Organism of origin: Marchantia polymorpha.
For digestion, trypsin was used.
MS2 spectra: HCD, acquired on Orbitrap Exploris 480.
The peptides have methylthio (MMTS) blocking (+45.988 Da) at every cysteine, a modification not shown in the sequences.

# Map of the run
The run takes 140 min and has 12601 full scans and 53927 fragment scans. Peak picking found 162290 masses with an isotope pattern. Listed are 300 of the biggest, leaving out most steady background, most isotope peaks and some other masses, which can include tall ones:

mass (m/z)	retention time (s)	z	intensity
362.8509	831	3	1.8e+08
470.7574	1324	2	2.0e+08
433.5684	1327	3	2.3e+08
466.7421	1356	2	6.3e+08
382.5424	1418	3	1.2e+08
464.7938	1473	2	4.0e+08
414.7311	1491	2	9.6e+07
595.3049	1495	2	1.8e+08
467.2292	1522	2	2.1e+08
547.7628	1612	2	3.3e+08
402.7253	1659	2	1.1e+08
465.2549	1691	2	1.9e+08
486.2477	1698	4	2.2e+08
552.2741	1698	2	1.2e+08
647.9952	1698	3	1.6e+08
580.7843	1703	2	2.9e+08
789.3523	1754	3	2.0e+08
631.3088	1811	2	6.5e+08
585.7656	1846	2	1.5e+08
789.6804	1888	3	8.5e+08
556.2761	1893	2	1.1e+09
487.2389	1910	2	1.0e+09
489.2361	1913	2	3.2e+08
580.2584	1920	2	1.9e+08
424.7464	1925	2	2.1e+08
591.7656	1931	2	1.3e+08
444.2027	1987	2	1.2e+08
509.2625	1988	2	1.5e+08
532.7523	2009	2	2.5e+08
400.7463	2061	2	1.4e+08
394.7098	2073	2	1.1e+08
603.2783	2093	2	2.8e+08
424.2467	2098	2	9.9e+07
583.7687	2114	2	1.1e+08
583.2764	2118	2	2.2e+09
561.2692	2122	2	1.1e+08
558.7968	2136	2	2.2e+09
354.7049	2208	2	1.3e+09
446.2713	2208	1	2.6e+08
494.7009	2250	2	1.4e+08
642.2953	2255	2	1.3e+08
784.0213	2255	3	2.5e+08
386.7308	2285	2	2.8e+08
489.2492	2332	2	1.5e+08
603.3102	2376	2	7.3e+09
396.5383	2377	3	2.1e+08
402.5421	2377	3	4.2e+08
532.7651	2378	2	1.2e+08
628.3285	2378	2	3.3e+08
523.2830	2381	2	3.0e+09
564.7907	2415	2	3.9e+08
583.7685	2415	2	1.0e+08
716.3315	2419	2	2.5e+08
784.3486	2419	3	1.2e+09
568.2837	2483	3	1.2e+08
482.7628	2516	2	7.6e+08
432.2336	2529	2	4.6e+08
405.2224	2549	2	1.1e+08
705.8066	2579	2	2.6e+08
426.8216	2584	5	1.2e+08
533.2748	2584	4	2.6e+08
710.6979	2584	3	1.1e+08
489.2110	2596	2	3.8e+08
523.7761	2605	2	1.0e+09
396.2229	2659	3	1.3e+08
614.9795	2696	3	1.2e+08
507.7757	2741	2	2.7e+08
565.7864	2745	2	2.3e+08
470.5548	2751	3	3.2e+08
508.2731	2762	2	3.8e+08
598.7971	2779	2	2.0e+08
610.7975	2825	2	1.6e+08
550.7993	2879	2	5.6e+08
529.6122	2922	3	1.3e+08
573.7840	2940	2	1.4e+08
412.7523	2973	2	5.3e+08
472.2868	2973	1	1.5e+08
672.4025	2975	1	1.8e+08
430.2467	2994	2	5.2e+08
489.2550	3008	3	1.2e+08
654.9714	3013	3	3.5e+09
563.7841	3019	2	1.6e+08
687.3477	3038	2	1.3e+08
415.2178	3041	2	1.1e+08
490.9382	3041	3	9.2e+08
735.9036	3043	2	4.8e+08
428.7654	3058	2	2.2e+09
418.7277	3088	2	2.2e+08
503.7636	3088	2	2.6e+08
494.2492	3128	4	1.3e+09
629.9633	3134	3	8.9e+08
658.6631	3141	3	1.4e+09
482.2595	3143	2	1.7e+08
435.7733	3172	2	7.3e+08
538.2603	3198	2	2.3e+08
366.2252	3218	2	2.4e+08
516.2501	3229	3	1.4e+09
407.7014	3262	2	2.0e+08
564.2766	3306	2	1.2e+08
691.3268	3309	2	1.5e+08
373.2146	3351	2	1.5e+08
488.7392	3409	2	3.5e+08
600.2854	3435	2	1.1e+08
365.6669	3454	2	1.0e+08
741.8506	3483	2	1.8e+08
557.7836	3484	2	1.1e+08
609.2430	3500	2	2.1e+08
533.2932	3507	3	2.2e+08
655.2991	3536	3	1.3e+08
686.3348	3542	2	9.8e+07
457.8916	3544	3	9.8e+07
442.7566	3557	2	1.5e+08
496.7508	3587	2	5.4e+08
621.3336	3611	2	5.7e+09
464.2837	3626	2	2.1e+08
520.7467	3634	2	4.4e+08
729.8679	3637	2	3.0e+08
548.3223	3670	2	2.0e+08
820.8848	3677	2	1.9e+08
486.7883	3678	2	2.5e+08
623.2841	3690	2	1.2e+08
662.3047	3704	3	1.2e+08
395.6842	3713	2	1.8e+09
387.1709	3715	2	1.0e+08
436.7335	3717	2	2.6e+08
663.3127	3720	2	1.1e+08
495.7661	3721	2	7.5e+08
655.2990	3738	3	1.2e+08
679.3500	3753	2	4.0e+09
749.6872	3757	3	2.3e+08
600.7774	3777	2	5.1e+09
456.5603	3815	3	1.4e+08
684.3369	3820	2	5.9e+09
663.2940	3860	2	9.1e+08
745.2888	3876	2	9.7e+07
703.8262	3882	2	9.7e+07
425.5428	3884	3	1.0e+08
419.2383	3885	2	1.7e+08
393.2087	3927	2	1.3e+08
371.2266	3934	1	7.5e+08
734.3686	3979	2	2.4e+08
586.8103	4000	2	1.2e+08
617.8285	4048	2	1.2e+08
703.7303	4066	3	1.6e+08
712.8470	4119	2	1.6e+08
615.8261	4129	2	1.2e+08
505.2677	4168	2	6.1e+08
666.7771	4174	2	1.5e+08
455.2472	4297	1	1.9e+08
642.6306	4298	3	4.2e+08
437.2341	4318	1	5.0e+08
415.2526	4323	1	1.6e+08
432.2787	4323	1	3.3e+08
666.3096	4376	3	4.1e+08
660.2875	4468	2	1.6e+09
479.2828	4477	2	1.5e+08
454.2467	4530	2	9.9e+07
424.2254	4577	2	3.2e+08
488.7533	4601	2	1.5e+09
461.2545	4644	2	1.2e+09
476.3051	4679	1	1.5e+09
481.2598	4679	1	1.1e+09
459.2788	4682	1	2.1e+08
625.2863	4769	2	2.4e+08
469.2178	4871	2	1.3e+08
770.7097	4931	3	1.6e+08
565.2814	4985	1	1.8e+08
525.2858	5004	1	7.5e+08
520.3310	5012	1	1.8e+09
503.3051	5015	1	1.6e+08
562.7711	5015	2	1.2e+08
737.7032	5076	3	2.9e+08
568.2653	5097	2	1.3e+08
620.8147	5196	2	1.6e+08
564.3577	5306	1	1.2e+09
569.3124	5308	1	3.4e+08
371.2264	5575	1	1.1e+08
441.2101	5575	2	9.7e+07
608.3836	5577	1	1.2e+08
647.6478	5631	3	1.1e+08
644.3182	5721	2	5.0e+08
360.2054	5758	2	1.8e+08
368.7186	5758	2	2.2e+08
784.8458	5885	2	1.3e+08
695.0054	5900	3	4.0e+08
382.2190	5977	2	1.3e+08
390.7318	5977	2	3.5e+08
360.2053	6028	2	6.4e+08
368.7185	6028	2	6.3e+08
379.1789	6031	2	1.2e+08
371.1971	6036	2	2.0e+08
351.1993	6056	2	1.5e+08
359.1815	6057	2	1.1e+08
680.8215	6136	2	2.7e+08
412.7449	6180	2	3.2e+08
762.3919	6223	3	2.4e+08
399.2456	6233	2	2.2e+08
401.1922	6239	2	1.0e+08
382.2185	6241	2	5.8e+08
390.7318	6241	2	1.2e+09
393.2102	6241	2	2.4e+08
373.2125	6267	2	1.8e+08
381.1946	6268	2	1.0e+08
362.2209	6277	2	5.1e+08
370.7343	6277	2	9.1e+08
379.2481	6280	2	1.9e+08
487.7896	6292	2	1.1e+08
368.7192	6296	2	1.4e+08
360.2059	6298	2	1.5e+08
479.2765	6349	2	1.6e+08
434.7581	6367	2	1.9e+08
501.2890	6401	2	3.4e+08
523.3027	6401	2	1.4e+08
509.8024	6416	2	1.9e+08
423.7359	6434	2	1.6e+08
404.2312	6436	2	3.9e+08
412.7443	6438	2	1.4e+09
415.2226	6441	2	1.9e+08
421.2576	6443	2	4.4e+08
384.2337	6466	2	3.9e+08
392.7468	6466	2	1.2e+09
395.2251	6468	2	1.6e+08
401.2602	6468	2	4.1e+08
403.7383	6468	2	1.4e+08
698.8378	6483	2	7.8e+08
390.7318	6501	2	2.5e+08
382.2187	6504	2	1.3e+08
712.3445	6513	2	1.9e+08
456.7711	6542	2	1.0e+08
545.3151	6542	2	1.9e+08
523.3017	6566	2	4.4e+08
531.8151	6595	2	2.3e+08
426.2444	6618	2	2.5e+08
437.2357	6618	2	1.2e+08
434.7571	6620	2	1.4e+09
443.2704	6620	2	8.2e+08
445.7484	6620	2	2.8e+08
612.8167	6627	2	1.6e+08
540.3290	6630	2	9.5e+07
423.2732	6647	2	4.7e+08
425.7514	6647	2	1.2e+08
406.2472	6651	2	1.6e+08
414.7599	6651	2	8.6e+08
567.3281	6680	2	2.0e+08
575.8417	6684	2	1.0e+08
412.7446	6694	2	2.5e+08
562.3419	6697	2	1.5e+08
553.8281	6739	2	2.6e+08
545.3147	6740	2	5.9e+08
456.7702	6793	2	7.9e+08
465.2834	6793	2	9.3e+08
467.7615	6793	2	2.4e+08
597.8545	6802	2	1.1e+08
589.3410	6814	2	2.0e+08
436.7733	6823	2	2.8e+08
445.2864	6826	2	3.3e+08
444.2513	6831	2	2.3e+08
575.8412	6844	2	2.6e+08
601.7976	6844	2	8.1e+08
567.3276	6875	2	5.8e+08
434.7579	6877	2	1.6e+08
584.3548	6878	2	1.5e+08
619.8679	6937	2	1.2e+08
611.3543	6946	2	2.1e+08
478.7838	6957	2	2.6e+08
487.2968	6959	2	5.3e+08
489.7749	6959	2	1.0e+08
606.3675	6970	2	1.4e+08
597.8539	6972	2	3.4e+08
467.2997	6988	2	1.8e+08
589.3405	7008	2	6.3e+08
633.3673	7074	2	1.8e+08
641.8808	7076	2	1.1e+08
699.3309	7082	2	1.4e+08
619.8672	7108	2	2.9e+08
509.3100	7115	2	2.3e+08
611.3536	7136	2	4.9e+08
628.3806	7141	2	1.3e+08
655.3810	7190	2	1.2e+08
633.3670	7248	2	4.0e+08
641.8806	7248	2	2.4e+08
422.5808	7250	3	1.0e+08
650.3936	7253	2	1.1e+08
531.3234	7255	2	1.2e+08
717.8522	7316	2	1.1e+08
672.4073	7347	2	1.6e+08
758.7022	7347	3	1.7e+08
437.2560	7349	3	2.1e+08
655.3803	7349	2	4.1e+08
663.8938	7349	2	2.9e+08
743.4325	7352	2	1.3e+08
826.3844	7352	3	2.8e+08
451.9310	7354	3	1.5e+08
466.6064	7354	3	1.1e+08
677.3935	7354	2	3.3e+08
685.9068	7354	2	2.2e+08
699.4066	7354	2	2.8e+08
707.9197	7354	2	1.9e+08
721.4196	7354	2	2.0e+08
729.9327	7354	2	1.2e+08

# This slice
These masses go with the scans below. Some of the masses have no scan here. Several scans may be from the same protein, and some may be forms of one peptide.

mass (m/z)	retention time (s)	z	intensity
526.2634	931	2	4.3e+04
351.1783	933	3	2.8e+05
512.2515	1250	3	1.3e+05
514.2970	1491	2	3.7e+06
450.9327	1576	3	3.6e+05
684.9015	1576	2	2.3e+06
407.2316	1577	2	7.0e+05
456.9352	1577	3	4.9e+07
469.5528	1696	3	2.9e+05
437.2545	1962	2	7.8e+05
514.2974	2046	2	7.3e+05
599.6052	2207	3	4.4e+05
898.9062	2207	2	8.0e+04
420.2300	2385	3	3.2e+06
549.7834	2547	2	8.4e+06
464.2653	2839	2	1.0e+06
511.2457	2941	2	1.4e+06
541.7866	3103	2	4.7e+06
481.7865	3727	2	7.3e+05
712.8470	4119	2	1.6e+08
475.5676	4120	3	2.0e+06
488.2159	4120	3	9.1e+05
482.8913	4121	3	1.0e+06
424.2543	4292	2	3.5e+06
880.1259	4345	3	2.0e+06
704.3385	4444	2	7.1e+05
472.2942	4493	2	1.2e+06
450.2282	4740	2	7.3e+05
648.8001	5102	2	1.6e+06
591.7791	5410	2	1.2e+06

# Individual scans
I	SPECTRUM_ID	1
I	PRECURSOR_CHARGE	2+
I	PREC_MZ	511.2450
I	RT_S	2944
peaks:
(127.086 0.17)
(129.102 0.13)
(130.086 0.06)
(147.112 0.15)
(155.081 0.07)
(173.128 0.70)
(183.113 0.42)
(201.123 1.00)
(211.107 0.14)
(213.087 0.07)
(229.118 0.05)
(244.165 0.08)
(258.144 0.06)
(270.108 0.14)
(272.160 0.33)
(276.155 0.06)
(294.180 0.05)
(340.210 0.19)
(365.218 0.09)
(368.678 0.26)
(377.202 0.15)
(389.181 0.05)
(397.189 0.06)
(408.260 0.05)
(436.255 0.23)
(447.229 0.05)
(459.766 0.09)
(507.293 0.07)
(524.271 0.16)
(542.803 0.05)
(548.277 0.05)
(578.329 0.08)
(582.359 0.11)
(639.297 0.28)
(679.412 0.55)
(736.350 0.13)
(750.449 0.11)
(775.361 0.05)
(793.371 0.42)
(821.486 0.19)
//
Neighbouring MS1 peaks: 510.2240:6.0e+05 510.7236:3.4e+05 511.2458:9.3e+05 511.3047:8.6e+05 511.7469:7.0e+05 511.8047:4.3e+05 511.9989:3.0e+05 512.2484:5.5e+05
Fragment annotation: y1 +K at 147.112, y2 +E at 276.155, y3 +T at 377.202, y4 +F at 524.271, y5 +D at 639.297, y6 +P at 736.350, y6++ at 368.678, y7 +G at 793.371, y7++ at 397.189, b2 +EV at 229.118, y1-H2O at 129.102, y1-NH3 at 130.086, y7-H2O at 775.361, b2-H2O at 211.107, a2 at 201.123, a3 at 258.144, int(GP-CO) at 127.086, int(GP) at 155.081, int(PD) at 213.087, int(GPD) at 270.108
Putative IDs:
  EVGPDFTEK: 0.99

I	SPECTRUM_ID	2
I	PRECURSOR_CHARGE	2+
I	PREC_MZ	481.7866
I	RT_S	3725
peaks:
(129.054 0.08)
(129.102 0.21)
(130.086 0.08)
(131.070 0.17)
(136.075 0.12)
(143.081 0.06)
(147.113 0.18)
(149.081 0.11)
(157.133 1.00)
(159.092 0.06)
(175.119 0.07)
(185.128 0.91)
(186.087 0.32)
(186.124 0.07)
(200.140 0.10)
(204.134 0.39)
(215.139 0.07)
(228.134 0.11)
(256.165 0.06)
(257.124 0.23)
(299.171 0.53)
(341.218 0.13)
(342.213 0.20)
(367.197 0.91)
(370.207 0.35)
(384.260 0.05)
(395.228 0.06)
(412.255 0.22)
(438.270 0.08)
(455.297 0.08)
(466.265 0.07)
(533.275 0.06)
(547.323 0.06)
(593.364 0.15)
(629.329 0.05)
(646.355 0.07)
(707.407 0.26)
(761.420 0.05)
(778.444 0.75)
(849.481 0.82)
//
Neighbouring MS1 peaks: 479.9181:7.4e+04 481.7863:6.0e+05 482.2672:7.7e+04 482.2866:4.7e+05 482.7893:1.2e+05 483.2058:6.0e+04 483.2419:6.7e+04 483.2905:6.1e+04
Fragment annotation: nothing assigned
Putative IDs: no confident match

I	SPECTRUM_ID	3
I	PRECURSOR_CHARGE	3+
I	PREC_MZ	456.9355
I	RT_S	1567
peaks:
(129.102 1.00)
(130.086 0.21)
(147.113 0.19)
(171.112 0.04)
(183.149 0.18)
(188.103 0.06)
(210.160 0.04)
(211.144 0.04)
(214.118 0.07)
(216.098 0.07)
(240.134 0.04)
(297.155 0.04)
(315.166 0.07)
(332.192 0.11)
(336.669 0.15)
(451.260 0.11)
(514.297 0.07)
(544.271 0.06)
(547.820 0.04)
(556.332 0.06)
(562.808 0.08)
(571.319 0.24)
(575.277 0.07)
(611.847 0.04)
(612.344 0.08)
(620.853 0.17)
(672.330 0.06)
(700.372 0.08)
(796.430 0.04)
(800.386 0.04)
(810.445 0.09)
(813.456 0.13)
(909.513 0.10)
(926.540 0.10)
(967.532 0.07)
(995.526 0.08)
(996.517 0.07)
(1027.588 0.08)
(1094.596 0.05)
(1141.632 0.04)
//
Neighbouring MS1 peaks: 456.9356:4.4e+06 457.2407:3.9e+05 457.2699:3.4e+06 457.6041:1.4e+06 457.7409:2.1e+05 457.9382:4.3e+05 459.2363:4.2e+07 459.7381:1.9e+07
Fragment annotation: y1 +K at 147.113, y3 +GQ at 332.192, y5 +PD at 544.271, y6 +R at 700.372, y7 +I at 813.456, y8 +L at 926.540, y9 +T at 1027.588, y9++ at 514.297, y10 +N at 1141.632, y10++ at 571.319, y11++ +V at 620.853, b10++ at 547.820, b11++ +Q at 611.847, y1-H2O at 129.102, y1-NH3 at 130.086, y3-NH3 at 315.166, y7-NH3 at 796.430, y8-NH3 at 909.513, y10-NH3++ at 562.808, y11-NH3++ at 612.344, b2-H2O at 210.160, b2-NH3 at 211.144, precursor-NH3+++ at 451.260, int(NT-CO) at 188.103, int(VN) at 214.118, int(NT) at 216.098
Putative IDs:
  KVNTLIRPDGQK: 0.99

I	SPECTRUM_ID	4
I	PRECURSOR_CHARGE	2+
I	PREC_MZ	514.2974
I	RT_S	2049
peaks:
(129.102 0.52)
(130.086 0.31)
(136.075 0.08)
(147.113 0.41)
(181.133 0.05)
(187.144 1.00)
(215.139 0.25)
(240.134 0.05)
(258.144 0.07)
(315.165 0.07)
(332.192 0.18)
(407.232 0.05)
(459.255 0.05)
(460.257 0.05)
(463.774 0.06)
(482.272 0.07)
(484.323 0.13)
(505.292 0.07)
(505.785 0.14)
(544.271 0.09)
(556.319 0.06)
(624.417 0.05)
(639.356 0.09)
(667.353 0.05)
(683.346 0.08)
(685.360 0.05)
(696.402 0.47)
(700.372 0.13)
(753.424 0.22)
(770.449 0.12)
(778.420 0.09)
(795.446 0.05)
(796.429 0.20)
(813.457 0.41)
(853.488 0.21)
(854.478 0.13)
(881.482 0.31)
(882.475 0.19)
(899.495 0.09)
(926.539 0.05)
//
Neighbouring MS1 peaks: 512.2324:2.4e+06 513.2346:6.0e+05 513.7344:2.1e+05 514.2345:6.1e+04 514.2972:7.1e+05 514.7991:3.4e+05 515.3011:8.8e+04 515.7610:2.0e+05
Against scan 3, this peptide measures about 341.20 Da lighter. The peaks in common include scan 3's y1, y3, y5, y6, y7 and y8.
Fragment annotation: y1 +K at 147.113, y3 +GQ at 332.192, y5 +PD at 544.271, y6 +R at 700.372, y7 +I at 813.457, y7++ at 407.232, y8 +L at 926.539, y8++ at 463.774, b2 +TL at 215.139, b4 +IR at 484.323, b6 +PD at 696.402, b7 +G at 753.424, b8 +Q at 881.482, y1-H2O at 129.102, y1-NH3 at 130.086, y2-NH3 at 258.144, y3-NH3 at 315.165, y6-NH3 at 683.346, y7-H2O at 795.446, y7-NH3 at 796.429, a2 at 187.144, a8 at 853.488, precursor-H2O++ at 505.292, precursor-NH3++ at 505.785, int(IRPD) at 482.272
Putative IDs:
  TLIRPDGQK: 0.99

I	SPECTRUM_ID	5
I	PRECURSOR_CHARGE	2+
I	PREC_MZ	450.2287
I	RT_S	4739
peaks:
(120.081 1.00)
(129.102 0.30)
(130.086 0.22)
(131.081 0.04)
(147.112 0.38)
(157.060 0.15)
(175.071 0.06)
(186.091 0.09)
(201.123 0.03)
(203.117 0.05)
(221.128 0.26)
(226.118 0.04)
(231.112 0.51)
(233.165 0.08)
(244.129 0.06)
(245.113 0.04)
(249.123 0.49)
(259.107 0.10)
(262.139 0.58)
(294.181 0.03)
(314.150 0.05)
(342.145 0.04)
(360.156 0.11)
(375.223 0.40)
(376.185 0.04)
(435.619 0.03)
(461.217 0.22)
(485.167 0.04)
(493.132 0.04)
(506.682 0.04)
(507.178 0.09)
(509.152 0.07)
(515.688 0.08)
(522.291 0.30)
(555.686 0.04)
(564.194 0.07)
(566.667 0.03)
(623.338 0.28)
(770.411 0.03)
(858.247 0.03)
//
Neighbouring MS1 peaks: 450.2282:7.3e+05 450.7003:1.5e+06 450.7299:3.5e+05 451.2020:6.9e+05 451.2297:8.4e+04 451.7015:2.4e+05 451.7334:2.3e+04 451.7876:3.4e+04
Fragment annotation: y1 +K at 147.112, y2 +D at 262.139, y3 +L at 375.223, y4 +F at 522.291, y5 +T at 623.338, y6 +F at 770.411, y1-H2O at 129.102, y1-NH3 at 130.086, y2-H2O at 244.129, y2-NH3 at 245.113, b2-H2O at 259.107, b3-H2O at 360.156, a2 at 249.123, int(FLD) at 376.185, immonium F at 120.081
Putative IDs:
  EFTFLDK: 0.99

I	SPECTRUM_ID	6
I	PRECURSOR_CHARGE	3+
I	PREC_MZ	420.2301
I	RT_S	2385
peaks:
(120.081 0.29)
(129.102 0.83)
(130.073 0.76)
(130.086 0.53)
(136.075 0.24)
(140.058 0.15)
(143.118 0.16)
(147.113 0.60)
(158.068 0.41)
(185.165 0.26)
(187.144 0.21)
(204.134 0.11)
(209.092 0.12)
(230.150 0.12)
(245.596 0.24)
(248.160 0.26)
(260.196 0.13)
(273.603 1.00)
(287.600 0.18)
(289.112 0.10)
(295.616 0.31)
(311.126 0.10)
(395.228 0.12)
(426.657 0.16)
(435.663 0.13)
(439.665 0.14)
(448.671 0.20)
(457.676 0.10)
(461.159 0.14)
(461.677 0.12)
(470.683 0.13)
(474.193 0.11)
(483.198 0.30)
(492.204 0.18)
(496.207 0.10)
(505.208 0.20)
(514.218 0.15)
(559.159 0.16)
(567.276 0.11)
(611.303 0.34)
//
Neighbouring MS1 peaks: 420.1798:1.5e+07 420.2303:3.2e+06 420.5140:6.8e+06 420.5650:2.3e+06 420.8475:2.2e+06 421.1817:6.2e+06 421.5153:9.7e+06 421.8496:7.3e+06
Fragment annotation: y1 +K at 147.113, y2 +L at 260.196, y1-H2O at 129.102, y1-NH3 at 130.086, immonium Y at 136.075
Putative IDs:
  NKLDHYEVLK: 0.60

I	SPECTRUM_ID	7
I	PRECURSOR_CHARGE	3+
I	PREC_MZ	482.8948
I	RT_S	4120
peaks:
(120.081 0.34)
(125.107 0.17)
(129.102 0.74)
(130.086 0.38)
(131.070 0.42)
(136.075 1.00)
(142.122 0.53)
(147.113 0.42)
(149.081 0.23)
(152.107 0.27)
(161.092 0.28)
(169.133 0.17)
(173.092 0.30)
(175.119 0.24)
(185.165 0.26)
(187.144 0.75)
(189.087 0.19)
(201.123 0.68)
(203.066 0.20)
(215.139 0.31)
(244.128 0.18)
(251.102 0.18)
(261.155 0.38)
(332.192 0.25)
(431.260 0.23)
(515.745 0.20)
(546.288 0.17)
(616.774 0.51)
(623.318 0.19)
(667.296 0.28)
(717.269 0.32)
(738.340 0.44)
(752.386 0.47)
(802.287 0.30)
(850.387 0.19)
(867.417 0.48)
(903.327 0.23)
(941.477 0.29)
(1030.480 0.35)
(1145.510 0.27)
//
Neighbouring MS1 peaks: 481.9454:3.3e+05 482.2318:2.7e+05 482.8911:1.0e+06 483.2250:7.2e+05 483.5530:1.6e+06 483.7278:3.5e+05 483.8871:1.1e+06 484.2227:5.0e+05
Fragment annotation: y1 +K at 147.113, y2 +N at 261.155, y3 +A at 332.192, y4 +V at 431.260, y5 +D at 546.288, y8 +D(+21.98)AL at 867.417, y9 +Y at 1030.480, y9++ at 515.745, y10 +D at 1145.510, y11++ +S at 616.774, y12++ +T at 667.296, b2 +LT at 215.139, b6 at 717.269, y1-H2O at 129.102, y1-NH3 at 130.086, y2-NH3 at 244.128, y8-NH3 at 850.387, a2 at 187.144, int(TS-CO) at 161.092, int(TS) at 189.087, int(SD) at 203.066, immonium Y at 136.075
Putative IDs:
  LTSDYDALDVANK + a sodium ion in place of a proton (+21.982 Da) (site open): 0.90

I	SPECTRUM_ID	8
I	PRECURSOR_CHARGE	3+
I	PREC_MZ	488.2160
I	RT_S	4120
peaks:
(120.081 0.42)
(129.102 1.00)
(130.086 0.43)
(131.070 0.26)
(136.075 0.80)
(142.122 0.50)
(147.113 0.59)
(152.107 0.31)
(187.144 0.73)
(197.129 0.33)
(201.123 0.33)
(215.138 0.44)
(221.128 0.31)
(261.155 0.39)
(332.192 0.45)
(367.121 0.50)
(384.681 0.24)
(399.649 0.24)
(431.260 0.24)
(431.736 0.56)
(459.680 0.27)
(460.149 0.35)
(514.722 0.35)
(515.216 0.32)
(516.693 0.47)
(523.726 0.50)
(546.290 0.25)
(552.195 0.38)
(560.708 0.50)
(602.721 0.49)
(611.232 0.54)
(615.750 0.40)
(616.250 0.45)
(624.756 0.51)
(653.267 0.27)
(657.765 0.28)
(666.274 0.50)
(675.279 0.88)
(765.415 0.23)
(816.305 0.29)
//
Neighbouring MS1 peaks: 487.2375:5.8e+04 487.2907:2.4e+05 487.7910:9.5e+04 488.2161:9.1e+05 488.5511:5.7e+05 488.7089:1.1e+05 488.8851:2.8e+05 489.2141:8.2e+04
Against scan 7, this peptide measures about 15.96 Da heavier. The peaks in common include that scan's b2, y1, y2, y3, y4 and y5. Shifted by that mass, divided by the ion's charge: that scan's y9++ to 523.726, y11++ to 624.756, y12++ to 675.279.
Fragment annotation: y1 +K at 147.113, y2 +N at 261.155, y3 +A at 332.192, y4 +V at 431.260, y5 +D at 546.290, y9++ at 523.726, y11++ +SD at 624.756, y12++ +T at 675.279, b2 +LT at 215.138, y1-H2O at 129.102, y1-NH3 at 130.086, y9-H2O++ at 514.722, y9-NH3++ at 515.216, y11-H2O++ at 615.750, y12-H2O++ at 666.274, b2-H2O at 197.129, a2 at 187.144, immonium Y at 136.075, y11-H2O++ isotope at 616.250
Putative IDs:
  LTSDYDALDVANK + a calcium ion in place of two protons (+37.947 Da) (site open): 0.90

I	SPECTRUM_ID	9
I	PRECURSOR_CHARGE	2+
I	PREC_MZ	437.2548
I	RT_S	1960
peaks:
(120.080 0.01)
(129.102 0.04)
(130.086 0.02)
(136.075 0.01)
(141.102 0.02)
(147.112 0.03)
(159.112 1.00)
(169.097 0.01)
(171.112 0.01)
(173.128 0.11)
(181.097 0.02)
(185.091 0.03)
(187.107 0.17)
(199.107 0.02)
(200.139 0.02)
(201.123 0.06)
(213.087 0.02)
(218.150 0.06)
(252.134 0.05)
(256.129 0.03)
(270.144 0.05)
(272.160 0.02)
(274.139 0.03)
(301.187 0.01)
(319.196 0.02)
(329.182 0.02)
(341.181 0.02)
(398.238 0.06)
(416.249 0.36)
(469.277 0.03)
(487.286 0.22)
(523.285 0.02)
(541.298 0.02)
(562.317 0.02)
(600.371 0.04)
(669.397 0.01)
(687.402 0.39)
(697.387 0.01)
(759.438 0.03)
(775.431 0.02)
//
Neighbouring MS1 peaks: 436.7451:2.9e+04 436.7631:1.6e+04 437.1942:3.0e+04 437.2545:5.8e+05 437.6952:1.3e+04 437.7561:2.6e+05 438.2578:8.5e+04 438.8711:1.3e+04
Fragment annotation: y1 +K at 147.112, y2 +A at 218.150, y3 +T at 319.196, y4 +P at 416.249, y5 +A at 487.286, y6 +I at 600.371, y7 +S at 687.402, b2 +SV at 187.107, b3 +S at 274.139, y1-H2O at 129.102, y1-NH3 at 130.086, y2-H2O at 200.139, y2-NH3 at 201.123, y3-H2O at 301.187, y4-H2O at 398.238, y5-H2O at 469.277, y7-H2O at 669.397, b2-H2O at 169.097, b3-H2O at 256.129, a2 at 159.112, int(PT-CO) at 171.112, int(PT-H2O) at 181.097, int(PT) at 199.107, int(APT-H2O) at 252.134, int(APT) at 270.144, int(SIA) at 272.160, int(APTA) at 341.181
Putative IDs:
  SVSIAPTAK: 0.99

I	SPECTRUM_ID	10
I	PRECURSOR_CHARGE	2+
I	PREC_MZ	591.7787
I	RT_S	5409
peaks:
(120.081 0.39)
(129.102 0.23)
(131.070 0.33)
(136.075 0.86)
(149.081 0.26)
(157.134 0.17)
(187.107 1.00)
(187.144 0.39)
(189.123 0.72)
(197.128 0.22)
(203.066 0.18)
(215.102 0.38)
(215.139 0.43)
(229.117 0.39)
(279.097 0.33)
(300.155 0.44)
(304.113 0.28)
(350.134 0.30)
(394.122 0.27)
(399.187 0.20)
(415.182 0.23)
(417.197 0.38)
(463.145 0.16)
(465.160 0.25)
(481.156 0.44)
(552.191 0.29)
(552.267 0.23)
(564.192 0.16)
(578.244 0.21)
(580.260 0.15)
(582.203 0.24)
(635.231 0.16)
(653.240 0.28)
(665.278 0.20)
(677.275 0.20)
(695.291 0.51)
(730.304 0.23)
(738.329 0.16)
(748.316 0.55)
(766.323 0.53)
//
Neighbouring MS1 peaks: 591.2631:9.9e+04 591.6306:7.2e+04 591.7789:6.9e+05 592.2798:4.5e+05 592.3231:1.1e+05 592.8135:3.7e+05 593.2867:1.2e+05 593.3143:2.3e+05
Fragment annotation: y2 +VA at 189.123, b2 +LT at 215.139, b4 +SD at 417.197, b5 +Y at 580.260, b6 +D at 695.291, b7 +A at 766.323, b2-H2O at 197.128, b4-H2O at 399.187, b6-H2O at 677.275, b7-H2O at 748.316, a2 at 187.144, a5 at 552.267, a7 at 738.329, int(DAL) at 300.155, int(TSD) at 304.113, int(YDA) at 350.134, int(DYD) at 394.122, int(DALD) at 415.182, int(DYDA) at 465.160, int(SDYD) at 481.156, immonium Y at 136.075
Putative IDs:
  LTSDYDALDVA: 0.99

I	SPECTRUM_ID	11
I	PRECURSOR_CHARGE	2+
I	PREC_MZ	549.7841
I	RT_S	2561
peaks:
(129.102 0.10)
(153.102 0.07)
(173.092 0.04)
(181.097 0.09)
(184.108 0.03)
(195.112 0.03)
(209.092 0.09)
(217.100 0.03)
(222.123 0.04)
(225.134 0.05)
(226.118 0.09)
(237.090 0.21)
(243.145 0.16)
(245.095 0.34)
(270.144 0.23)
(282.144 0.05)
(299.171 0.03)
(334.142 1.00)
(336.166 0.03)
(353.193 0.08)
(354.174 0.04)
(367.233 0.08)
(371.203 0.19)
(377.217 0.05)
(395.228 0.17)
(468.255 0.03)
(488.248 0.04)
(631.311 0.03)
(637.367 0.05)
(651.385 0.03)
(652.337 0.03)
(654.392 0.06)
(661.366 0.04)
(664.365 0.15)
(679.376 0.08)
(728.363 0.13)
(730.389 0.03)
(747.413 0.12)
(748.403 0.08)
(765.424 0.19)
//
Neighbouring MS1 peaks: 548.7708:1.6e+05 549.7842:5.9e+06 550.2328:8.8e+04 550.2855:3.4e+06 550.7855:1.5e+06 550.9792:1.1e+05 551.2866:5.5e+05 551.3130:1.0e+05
Fragment annotation: y2 +M(+15.99)A at 237.090, y3 +P at 334.142, y6 +PSI at 631.311, y7 +P at 728.363, b2 +NK at 243.145, b3 +Q at 371.203, b4 +P at 468.255, b6 +PS at 652.337, b7 +I at 765.424, y2-CH4SO at 173.092, y3-CH4SO at 270.144, y7-CH4SO at 664.365, b2-H2O at 225.134, b2-NH3 at 226.118, b3-H2O at 353.193, b3-NH3 at 354.174, b7-H2O at 747.413, b7-NH3 at 748.403, int(PP) at 195.112, int(PM(+15.99)-CO) at 217.100, int(PM(+15.99)) at 245.095, int(PPS) at 282.144, int(PPSI) at 395.228
Putative IDs:
  NKQPPSIPM(+15.99)A: 0.99

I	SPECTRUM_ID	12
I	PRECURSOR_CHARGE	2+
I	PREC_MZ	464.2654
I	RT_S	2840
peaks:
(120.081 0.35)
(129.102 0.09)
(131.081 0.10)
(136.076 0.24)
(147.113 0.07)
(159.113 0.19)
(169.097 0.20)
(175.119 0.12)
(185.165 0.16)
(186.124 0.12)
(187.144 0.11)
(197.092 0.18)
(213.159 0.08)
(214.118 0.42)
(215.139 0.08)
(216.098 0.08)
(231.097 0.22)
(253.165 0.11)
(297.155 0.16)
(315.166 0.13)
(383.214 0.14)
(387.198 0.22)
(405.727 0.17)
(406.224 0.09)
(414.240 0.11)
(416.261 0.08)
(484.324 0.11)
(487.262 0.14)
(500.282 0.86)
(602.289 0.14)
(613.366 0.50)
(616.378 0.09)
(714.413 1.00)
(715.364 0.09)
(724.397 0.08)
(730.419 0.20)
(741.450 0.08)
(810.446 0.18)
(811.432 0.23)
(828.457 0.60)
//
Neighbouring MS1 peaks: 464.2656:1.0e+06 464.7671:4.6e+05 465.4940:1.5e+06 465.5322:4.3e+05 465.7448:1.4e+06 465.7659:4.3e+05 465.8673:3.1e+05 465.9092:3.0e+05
Fragment annotation: y2 +PD at 231.097, y3 +R at 387.198, y4 +I at 500.282, y5 +L at 613.366, y6 +T at 714.413, y7 +N at 828.457, b2 +VN at 214.118, b3 +T at 315.166, y7-H2O at 810.446, y7-NH3 at 811.432, y7-H2O++ at 405.727, b2-NH3 at 197.092, b3-H2O at 297.155, a2 at 186.124, int(TL-CO) at 187.144, int(TL) at 215.139, int(NT) at 216.098, int(TLIR) at 484.324
Putative IDs:
  VNTLIRPD: 0.99

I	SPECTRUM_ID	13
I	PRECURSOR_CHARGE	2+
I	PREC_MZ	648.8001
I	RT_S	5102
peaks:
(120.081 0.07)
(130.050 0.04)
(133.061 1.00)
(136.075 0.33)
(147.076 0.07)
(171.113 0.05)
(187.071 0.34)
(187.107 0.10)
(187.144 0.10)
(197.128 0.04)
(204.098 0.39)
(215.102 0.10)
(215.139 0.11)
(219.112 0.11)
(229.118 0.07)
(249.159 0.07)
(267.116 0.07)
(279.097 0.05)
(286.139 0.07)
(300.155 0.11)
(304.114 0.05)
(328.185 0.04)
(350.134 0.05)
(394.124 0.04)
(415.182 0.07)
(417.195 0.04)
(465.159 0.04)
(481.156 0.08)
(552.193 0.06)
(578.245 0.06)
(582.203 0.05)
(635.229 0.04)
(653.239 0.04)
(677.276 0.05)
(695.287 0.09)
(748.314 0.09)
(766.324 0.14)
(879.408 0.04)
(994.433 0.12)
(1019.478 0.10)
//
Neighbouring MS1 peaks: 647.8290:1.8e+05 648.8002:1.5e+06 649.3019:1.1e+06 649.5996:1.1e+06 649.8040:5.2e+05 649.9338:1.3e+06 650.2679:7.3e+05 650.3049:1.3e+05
Relative to scan 10, the neutral mass is about 114.04 Da heavier. The peaks in common include scan 10's b2, b4, b6 and b7.
Fragment annotation: y1 +N at 133.061, y2 +A at 204.098, b2 +LT at 215.139, b4 +SD at 417.195, b6 +YD at 695.287, b7 +A at 766.324, b8 +L at 879.408, b9 +D at 994.433, y2-NH3 at 187.071, y3-NH3 at 286.139, b2-H2O at 197.128, b6-H2O at 677.276, b7-H2O at 748.314, a2 at 187.144, int(VA) at 171.113, int(DV-CO) at 187.107, int(DV) at 215.102, int(LD) at 229.118, int(DY) at 279.097, int(DAL) at 300.155, int(TSD) at 304.114, int(LDV) at 328.185, int(YDA) at 350.134, int(DYD) at 394.124, int(DALD) at 415.182, int(DYDA) at 465.159, int(SDYD) at 481.156, immonium Y at 136.075
Putative IDs:
  LTSDYDALDVAN: 0.99

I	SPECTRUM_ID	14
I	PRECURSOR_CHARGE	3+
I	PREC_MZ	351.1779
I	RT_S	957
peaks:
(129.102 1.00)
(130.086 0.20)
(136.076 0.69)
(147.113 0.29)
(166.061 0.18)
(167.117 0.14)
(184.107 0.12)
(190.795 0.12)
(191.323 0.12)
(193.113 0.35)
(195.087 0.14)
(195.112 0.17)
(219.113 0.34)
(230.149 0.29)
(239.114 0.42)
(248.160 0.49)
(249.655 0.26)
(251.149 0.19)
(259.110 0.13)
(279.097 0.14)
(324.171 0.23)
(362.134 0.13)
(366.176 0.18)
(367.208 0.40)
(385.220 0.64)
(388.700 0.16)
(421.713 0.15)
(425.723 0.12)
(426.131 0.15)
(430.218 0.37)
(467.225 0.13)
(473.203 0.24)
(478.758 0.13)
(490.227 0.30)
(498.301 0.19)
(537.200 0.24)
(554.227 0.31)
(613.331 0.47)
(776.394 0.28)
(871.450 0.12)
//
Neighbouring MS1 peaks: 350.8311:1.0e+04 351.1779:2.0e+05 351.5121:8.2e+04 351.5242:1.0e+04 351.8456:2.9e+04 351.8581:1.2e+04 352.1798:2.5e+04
Fragment annotation: y1 +K at 147.113, y2 +T at 248.160, y3 +H at 385.220, y3++ at 193.113, y4 +I at 498.301, y4++ at 249.655, y5 +D at 613.331, y6 +Y at 776.394, y6++ at 388.700, b4 at 554.227, y1-H2O at 129.102, y1-NH3 at 130.086, y2-H2O at 230.149, y3-H2O at 367.208, y3-H2O++ at 184.107, b2-NH3 at 259.110, b4-CH4SO at 490.227, b4-NH3 at 537.200, int(HT) at 239.114, int(IH) at 251.149, int(YD) at 279.097, int(DIH) at 366.176, int(M(+15.99)YD) at 426.131, int(DIHT) at 467.225, immonium Y at 136.076
Putative IDs:
  KM(+15.99)YDIHTK: 0.99

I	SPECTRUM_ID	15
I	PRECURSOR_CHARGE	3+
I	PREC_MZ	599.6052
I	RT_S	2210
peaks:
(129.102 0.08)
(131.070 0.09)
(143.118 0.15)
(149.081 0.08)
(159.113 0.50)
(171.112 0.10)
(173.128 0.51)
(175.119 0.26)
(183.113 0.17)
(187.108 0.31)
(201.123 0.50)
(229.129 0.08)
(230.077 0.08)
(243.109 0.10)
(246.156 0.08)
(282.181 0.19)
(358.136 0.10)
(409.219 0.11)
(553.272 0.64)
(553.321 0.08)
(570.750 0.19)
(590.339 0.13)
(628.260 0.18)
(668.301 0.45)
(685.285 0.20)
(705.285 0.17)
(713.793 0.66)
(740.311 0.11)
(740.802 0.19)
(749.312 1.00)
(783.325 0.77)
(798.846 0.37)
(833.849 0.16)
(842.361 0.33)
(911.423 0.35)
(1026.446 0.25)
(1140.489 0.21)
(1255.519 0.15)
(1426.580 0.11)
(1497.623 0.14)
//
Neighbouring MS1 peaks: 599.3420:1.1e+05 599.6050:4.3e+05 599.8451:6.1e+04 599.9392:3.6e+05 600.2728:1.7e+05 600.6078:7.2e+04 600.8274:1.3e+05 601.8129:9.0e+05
Fragment annotation: y1 +R at 175.119, y2 +A at 246.156, y3 +Y at 409.219, y5 +GS at 553.272, y6 +D at 668.301, y7 +D at 783.325, y8 +K at 911.423, y9 +D at 1026.446, y10 +N at 1140.489, y10++ at 570.750, y11 +D at 1255.519, y11++ at 628.260, y12++ +N at 685.285, y13 +G at 1426.580, y13++ at 713.793, y14 +A at 1497.623, y14++ at 749.312, y15++ +V at 798.846, y16++ +S at 842.361, b2 +IS at 201.123, y2-NH3 at 229.129, y13-NH3++ at 705.285, y14-H2O++ at 740.311, y14-NH3++ at 740.802, y16-NH3++ at 833.849, b2-H2O at 183.113, b3-H2O at 282.181, a2 at 173.128, int(VA-CO) at 143.118, int(SV-CO) at 159.113, int(VA) at 171.112, int(SV) at 187.108, int(ND) at 230.077, int(AGN) at 243.109, int(AGND) at 358.136
Putative IDs:
  ISVAGNDNDKDDGSYAR: 0.99

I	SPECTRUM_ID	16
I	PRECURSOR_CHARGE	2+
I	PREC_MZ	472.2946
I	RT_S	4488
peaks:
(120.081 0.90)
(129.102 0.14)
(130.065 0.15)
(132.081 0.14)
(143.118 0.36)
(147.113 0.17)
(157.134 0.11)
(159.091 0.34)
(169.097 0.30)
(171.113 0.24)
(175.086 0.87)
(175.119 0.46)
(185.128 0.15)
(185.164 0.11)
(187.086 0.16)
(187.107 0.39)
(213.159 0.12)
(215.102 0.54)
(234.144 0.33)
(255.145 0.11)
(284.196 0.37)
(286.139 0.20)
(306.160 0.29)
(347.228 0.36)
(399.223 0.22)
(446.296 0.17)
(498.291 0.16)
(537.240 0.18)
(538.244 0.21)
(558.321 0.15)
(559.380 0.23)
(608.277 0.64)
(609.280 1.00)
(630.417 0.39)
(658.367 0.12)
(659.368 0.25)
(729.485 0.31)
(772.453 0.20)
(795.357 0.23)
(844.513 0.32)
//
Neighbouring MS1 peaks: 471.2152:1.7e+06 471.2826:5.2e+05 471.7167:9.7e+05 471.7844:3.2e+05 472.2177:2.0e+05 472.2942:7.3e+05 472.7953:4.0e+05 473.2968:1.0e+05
Fragment annotation: y1 +K at 147.113, y2 +S at 234.144, b2 +LA at 185.128, y1-H2O at 129.102, a2 at 157.134
Putative IDs:
  LALVDVVSK: 0.90

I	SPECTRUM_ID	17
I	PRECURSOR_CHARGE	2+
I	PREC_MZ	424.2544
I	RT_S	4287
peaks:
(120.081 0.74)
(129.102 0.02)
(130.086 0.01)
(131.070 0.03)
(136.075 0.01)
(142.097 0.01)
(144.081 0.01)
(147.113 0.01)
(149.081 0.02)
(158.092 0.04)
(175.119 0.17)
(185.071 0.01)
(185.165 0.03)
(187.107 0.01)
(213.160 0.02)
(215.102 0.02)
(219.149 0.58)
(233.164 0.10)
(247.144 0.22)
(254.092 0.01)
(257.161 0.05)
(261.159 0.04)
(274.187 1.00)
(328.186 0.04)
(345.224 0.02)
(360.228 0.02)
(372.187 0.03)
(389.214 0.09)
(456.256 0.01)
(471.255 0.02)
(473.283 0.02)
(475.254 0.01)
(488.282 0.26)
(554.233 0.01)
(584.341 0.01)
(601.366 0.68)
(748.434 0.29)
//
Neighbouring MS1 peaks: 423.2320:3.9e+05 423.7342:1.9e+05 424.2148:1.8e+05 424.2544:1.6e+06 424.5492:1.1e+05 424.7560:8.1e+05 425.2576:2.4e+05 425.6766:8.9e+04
Fragment annotation: y1 +R at 175.119, y2 +V at 274.187, y3 +D at 389.214, y4 +V at 488.282, y5 +I at 601.366, y6 +F at 748.434, b2 +VF at 247.144, b3 +I at 360.228, y1-NH3 at 158.092, y2-NH3 at 257.161, y3-NH3 at 372.187, y4-NH3 at 471.255, y5-NH3 at 584.341, a2 at 219.149, int(IV-CO) at 185.165, int(VD-CO) at 187.107, int(IV) at 213.160, int(VD) at 215.102, int(FI-CO) at 233.164, int(FI) at 261.159, int(IVD) at 328.186, int(FIVD) at 475.254, immonium F at 120.081
Putative IDs:
  VFIVDVR: 0.99

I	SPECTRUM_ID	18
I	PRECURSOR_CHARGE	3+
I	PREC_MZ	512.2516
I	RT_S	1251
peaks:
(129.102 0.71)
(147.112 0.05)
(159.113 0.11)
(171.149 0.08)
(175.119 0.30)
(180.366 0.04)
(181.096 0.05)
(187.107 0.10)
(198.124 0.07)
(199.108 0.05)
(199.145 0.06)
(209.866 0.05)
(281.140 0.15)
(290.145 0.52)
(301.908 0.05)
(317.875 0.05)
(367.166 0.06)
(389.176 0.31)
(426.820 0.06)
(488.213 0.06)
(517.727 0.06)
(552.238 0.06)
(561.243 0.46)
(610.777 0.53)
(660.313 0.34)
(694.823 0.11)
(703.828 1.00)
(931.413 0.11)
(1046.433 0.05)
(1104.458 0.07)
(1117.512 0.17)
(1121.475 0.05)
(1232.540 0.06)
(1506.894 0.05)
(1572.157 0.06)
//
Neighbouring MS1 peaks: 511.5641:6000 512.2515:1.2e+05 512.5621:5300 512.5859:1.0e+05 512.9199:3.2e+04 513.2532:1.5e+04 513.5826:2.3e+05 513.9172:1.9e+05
Fragment annotation: y1 +R at 175.119, y2 +D at 290.145, y4++ +RD at 281.140, y6++ +TD at 389.176, y9++ +AAD at 517.727, y10 +S at 1121.475, y10++ at 561.243, y11++ +V at 610.777, y12++ +V at 660.313, y13++ +S at 703.828, y10-NH3 at 1104.458, y10-H2O++ at 552.238, y13-H2O++ at 694.823, b2-H2O at 198.124, b2-NH3 at 199.108, int(SV-CO) at 159.113, int(VV-CO) at 171.149, int(SV) at 187.107, int(VV) at 199.145
Putative IDs:
  KSVVSAADTDRDDR: 0.99

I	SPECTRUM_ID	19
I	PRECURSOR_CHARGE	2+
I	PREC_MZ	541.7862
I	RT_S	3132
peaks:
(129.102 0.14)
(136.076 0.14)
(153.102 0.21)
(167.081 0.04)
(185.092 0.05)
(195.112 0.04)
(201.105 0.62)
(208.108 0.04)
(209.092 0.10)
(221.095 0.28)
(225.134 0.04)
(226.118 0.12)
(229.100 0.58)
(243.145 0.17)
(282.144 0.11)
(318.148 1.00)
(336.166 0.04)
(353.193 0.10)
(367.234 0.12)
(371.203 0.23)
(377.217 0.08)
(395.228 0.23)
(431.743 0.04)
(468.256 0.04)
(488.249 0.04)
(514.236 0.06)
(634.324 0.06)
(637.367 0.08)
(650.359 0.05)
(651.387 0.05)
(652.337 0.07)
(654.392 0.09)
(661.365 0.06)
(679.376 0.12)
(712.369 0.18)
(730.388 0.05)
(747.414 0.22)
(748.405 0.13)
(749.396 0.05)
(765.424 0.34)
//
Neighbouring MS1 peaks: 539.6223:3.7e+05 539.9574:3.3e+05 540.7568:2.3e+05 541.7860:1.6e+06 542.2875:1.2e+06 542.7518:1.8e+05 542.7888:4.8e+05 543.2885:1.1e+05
Relative to scan 11, the neutral mass is about 16.00 Da lighter. Shared peaks include scan 11's b2, b3, b4, b6 and b7. Moved by the same mass: that scan's y2 to 221.095, y3 to 318.148, y7 to 712.369.
Fragment annotation: y2 +MA at 221.095, y3 +P at 318.148, y7 at 712.369, b2 +NK at 243.145, b3 +Q at 371.203, b4 +P at 468.256, b6 +PS at 652.337, b7 +I at 765.424, b8++ +P at 431.743, b2-H2O at 225.134, b2-NH3 at 226.118, b3-H2O at 353.193, b6-H2O at 634.324, b7-H2O at 747.414, b7-NH3 at 748.405, int(PS-H2O) at 167.081, int(PS) at 185.092, int(PP) at 195.112, int(PM-CO) at 201.105, int(PM) at 229.100, int(PPS) at 282.144, int(PPSI) at 395.228
Putative IDs:
  NKQPPSIPMA: 0.99

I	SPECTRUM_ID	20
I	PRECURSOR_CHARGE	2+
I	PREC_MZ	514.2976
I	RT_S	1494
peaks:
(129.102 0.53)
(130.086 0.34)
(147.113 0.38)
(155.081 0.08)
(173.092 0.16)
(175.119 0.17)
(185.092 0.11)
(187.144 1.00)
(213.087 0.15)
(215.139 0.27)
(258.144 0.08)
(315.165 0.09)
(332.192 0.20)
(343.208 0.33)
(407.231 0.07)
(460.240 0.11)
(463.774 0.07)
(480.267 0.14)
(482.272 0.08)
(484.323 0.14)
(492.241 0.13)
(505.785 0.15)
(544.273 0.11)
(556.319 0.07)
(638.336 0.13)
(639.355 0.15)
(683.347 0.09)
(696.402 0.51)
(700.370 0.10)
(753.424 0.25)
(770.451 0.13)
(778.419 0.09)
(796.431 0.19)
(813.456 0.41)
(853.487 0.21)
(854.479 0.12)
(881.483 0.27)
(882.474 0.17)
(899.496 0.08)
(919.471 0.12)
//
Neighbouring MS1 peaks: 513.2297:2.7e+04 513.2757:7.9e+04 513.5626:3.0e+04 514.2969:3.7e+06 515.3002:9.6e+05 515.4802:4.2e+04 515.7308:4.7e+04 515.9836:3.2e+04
Same precursor as scan 4, but 9 min earlier. The peaks in common include that scan's b8, y1, y3, y5, y6, y7, y7++ and y8++.
Fragment annotation: y1 +K at 147.113, y3 +GQ at 332.192, y5 +PD at 544.273, y6 +R at 700.370, y7 +I at 813.456, y7++ at 407.231, y8++ +L at 463.774, b2 +TL at 215.139, b4 +IR at 484.323, b6 +PD at 696.402, b7 +G at 753.424, b8 +Q at 881.483, y1-H2O at 129.102, y1-NH3 at 130.086, y2-NH3 at 258.144, y3-NH3 at 315.165, y6-NH3 at 683.347, y7-NH3 at 796.431, a2 at 187.144, a8 at 853.487, precursor-NH3++ at 505.785, int(PD-CO) at 185.092, int(PD) at 213.087, int(IRPD) at 482.272
Putative IDs:
  TLIRPDGQK: 0.99

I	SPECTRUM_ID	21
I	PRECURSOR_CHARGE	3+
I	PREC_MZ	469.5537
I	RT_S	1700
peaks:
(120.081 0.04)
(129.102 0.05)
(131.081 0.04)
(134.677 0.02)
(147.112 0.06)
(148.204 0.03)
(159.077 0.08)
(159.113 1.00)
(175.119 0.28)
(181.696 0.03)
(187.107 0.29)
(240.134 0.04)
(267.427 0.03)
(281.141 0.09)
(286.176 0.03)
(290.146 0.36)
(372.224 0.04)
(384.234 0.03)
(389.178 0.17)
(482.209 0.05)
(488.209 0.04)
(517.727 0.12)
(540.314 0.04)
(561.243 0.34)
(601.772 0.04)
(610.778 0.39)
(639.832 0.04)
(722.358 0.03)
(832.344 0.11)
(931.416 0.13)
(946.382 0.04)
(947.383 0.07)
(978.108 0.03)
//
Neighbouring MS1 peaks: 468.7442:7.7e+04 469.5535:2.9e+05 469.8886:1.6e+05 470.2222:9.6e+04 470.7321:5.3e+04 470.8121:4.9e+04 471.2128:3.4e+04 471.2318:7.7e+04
Against scan 18, this peptide measures about 128.09 Da lighter. Shared peaks include scan 18's y1, y2, y4++, y6++, y9++, y10++ and y11++.
Fragment annotation: y1 +R at 175.119, y2 +D at 290.146, y4++ +RD at 281.141, y6++ +TD at 389.178, y8++ +AD at 482.209, y9++ +A at 517.727, y10++ +S at 561.243, y11++ +V at 610.778, b2 +SV at 187.107, b3 +V at 286.176, y8-NH3 at 946.382, y11-H2O++ at 601.772, a2 at 159.113, int(SA-CO) at 131.081, int(SA) at 159.077, int(DTDR) at 488.209
Putative IDs:
  SVVSAADTDRDDR: 0.99

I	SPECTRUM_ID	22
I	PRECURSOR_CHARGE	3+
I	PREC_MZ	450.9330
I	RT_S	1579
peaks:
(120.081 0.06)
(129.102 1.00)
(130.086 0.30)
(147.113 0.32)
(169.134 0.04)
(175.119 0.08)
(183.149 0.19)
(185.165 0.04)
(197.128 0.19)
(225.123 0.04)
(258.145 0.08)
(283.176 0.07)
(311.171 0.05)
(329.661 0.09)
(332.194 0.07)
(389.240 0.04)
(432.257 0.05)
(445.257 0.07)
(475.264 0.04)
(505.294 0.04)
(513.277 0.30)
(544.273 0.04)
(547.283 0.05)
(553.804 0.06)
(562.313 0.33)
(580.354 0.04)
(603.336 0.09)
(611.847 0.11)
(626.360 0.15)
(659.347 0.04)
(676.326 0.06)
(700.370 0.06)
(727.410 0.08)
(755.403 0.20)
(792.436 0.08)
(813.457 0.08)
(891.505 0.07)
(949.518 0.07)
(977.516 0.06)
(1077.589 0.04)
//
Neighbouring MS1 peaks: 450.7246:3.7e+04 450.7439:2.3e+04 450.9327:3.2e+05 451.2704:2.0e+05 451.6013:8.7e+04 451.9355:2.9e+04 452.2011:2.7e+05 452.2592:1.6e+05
Against scan 3, this peptide measures about 18.01 Da lighter. Recurring here: that scan's y1, y3, y5, y6 and y7. Shifted by that mass, divided by the ion's charge: scan 3's y9++ to 505.294, y10++ to 562.313, y11++ to 611.847.
Fragment annotation: y1 +K at 147.113, y3 +GQ at 332.194, y5 +PD at 544.273, y6 +R at 700.370, y7 +I at 813.457, y9++ +T(-18.01)L at 505.294, y10++ +N at 562.313, y11++ +V at 611.847, y1-H2O at 129.102, y1-NH3 at 130.086, y2-NH3 at 258.145, y10-NH3++ at 553.804, y11-NH3++ at 603.336, precursor-NH3+++ at 445.257, int(NT(-18.01)L) at 311.171
Putative IDs:
  KVNT(-18.01)LIRPDGQK: 0.85

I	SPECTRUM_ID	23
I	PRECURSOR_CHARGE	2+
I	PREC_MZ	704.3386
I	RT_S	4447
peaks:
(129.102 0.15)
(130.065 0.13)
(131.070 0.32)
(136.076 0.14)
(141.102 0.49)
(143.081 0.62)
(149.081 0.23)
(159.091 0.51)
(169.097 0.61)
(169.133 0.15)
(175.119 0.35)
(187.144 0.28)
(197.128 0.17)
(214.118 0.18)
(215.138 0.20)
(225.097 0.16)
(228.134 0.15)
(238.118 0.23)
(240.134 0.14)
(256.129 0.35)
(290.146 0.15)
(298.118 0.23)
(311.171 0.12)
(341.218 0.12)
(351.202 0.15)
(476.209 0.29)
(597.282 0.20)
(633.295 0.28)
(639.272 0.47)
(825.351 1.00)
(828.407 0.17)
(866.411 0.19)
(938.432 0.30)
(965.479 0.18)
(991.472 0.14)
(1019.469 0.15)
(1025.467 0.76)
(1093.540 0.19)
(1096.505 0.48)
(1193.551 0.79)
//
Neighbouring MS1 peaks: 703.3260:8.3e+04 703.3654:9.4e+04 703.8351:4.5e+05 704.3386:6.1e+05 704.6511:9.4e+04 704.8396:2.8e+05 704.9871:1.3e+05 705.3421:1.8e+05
Fragment annotation: y1 +R at 175.119, y2 +D at 290.146, y4 +GE at 476.209, y5 +Y at 639.272, y6 +W at 825.351, y7 +I at 938.432, y8 +S at 1025.467, y9 +A at 1096.505, y10 +P at 1193.551, y10++ at 597.282, b2 +AA at 143.081, b3 +A at 214.118, b4 +P at 311.171, int(AP-CO) at 141.102, int(AP) at 169.097, int(PAS-H2O) at 238.118, int(AAP) at 240.134, int(PAS) at 256.129, immonium Y at 136.076, immonium W at 159.091
Putative IDs:
  AAAPASIWYGEDR with an M+1 precursor: 0.90

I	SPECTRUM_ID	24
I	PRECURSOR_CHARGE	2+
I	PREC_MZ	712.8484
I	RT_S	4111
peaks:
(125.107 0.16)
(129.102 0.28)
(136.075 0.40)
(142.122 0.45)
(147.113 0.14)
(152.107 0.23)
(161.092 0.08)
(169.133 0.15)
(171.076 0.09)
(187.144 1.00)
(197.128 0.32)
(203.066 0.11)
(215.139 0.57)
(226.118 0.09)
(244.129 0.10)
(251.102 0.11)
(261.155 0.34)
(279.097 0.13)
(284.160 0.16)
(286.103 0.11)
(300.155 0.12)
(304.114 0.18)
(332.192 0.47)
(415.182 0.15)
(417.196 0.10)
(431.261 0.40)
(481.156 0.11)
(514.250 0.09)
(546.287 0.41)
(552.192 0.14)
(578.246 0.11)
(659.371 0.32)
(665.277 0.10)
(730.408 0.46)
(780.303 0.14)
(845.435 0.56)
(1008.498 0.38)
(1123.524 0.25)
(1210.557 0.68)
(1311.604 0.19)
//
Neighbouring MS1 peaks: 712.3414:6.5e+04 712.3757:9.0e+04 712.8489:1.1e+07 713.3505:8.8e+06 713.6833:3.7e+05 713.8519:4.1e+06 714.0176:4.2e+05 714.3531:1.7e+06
Compared with scan 7, this peptide measures about 21.98 Da lighter. Recurring here: that scan's b2, y1, y2, y3, y4 and y5. Moved by the same mass: that scan's y8 to 845.435, y9 to 1008.498, y10 to 1123.524.
Fragment annotation: y1 +K at 147.113, y2 +N at 261.155, y3 +A at 332.192, y4 +V at 431.261, y5 +D at 546.287, y6 +L at 659.371, y7 +A at 730.408, y8 +D at 845.435, y9 +Y at 1008.498, y10 +D at 1123.524, y11 +S at 1210.557, y12 +T at 1311.604, b2 +LT at 215.139, b4 +SD at 417.196, y1-H2O at 129.102, y2-NH3 at 244.129, b2-H2O at 197.128, b3-H2O at 284.160, a2 at 187.144, int(SD) at 203.066, int(DY-CO) at 251.102, int(DY) at 279.097, int(TSD-H2O) at 286.103, int(DAL) at 300.155, int(TSD) at 304.114, int(DALD) at 415.182, int(SDYD) at 481.156, immonium Y at 136.075
Putative IDs:
  LTSDYDALDVANK: 0.99

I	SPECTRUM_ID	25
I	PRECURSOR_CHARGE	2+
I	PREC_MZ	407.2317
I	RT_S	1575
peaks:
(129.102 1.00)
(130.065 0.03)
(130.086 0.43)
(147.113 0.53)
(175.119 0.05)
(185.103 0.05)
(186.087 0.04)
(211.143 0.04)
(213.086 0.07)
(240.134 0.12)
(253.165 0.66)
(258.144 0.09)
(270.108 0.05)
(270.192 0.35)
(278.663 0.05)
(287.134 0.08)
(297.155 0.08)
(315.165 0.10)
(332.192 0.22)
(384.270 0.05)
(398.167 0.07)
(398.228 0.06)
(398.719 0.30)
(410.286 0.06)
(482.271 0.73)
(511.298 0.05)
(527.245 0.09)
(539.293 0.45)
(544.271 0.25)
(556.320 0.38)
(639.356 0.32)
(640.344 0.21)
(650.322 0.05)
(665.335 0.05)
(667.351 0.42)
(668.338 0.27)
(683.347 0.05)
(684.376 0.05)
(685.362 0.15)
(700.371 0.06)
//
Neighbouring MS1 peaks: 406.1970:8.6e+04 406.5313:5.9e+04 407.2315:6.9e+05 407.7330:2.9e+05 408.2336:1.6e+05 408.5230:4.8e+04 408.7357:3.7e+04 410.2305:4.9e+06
Against scan 4, this peptide measures about 214.13 Da lighter. Recurring here: that scan's y1, y3, y5 and y6. Shifted by that mass: scan 4's b4 to 270.192 (b2 here), b6 to 482.271 (b4 here), b7 to 539.293 (b5 here), b8 to 667.351 (b6 here).
Fragment annotation: y1 +K at 147.113, y3 +GQ at 332.192, y5 +PD at 544.271, y6 +R at 700.371, b2 +IR at 270.192, b4 +PD at 482.271, b5 +G at 539.293, b6 +Q at 667.351, y1-H2O at 129.102, y1-NH3 at 130.086, y2-NH3 at 258.144, y3-NH3 at 315.165, y5-NH3 at 527.245, y6-NH3 at 683.347, b2-NH3 at 253.165, b6-NH3 at 650.322, a5 at 511.298, a6 at 639.356, precursor-H2O++ at 398.228, precursor-NH3++ at 398.719, int(GQ) at 186.087, int(PD) at 213.086, int(PDG) at 270.108, int(PDGQ) at 398.167
Putative IDs:
  IRPDGQK: 0.99

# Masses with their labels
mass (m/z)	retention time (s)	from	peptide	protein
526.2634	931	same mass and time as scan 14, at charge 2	KM(+15.99)YDIHTK	Large ribosomal subunit protein uL23 N-terminal domain-containing protein (A0A176WA95)
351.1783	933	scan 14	KM(+15.99)YDIHTK	Large ribosomal subunit protein uL23 N-terminal domain-containing protein (A0A176WA95)
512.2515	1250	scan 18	KSVVSAADTDRDDR	HTH OST-type domain-containing protein (A0A176VRC5)
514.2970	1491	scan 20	TLIRPDGQK	Large ribosomal subunit protein uL23 N-terminal domain-containing protein (A0A176WA95)
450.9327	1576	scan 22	KVNT(-18.01)LIRPDGQK	Large ribosomal subunit protein uL23 N-terminal domain-containing protein (A0A176WA95)
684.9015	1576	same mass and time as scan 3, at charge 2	KVNTLIRPDGQK	Large ribosomal subunit protein uL23 N-terminal domain-containing protein (A0A176WA95)
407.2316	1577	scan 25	IRPDGQK	Large ribosomal subunit protein uL23 N-terminal domain-containing protein (A0A176WA95)
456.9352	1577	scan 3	KVNTLIRPDGQK	Large ribosomal subunit protein uL23 N-terminal domain-containing protein (A0A176WA95)
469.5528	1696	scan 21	SVVSAADTDRDDR	HTH OST-type domain-containing protein (A0A176VRC5)
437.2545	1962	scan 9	SVSIAPTAK	HTH OST-type domain-containing protein (A0A176VRC5)
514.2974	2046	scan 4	TLIRPDGQK	Large ribosomal subunit protein uL23 N-terminal domain-containing protein (A0A176WA95)
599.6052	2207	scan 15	ISVAGNDNDKDDGSYAR	HTH OST-type domain-containing protein (A0A176VRC5)
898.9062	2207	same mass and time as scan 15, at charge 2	ISVAGNDNDKDDGSYAR	HTH OST-type domain-containing protein (A0A176VRC5)
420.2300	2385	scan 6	NKLDHYEVLK (uncertain)	Large ribosomal subunit protein uL23 N-terminal domain-containing protein (A0A176WA95), if the peptide is right
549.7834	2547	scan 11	NKQPPSIPM(+15.99)A	Ammonium transporter (A0A176WD44)
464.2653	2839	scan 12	VNTLIRPD	Large ribosomal subunit protein uL23 N-terminal domain-containing protein (A0A176WA95)
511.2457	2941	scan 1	EVGPDFTEK	phosphoenolpyruvate carboxylase (A0AAF6AQT8)
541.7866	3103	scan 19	NKQPPSIPMA	Ammonium transporter (A0A176WD44)
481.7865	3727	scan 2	unknown	-
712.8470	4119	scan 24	LTSDYDALDVANK	Large ribosomal subunit protein uL23 N-terminal domain-containing protein (A0A176WA95)
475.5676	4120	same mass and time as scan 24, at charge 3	LTSDYDALDVANK	Large ribosomal subunit protein uL23 N-terminal domain-containing protein (A0A176WA95)
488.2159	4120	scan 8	LTSDYDALDVANK and a calcium ion in place of two protons (+37.947 Da), position not fixed by the fragments	Large ribosomal subunit protein uL23 N-terminal domain-containing protein (A0A176WA95)
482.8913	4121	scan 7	LTSDYDALDVANK, carrying a sodium ion in place of a proton (+21.982 Da) at an undetermined site	Large ribosomal subunit protein uL23 N-terminal domain-containing protein (A0A176WA95)
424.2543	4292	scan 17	VFIVDVR	Large ribosomal subunit protein uL23 N-terminal domain-containing protein (A0A176WA95)
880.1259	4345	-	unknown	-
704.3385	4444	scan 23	AAAPASIWYGEDR with an M+1 precursor	-
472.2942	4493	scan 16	LALVDVVSK	4-coumarate--CoA ligase (A0A176W9L3)
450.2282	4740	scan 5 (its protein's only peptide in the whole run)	EFTFLDK	Uncharacterized protein (A0AAF6BNK2) (rests on one peptide)
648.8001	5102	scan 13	LTSDYDALDVAN	Large ribosomal subunit protein uL23 N-terminal domain-containing protein (A0A176WA95)
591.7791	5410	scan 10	LTSDYDALDVA	Large ribosomal subunit protein uL23 N-terminal domain-containing protein (A0A176WA95)

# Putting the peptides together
- Scans 3, 4, 7, 8, 10, 12, 13, 14, 17, 20, 22, 24 and 25: 9 peptides of Large ribosomal subunit protein uL23 N-terminal domain-containing protein (AXG93_773s1900, A0A176WA95). These scans cover residues 99-105, 117-136 and 142-154 of its 158 residues. Scan 6 may belong here too.
- Scans 9, 15, 18 and 21: 4 peptides of HTH OST-type domain-containing protein (AXG93_961s1250, A0A176VRC5). These scans cover residues 209-222, 233-241 and 381-397 of its 1874 residues.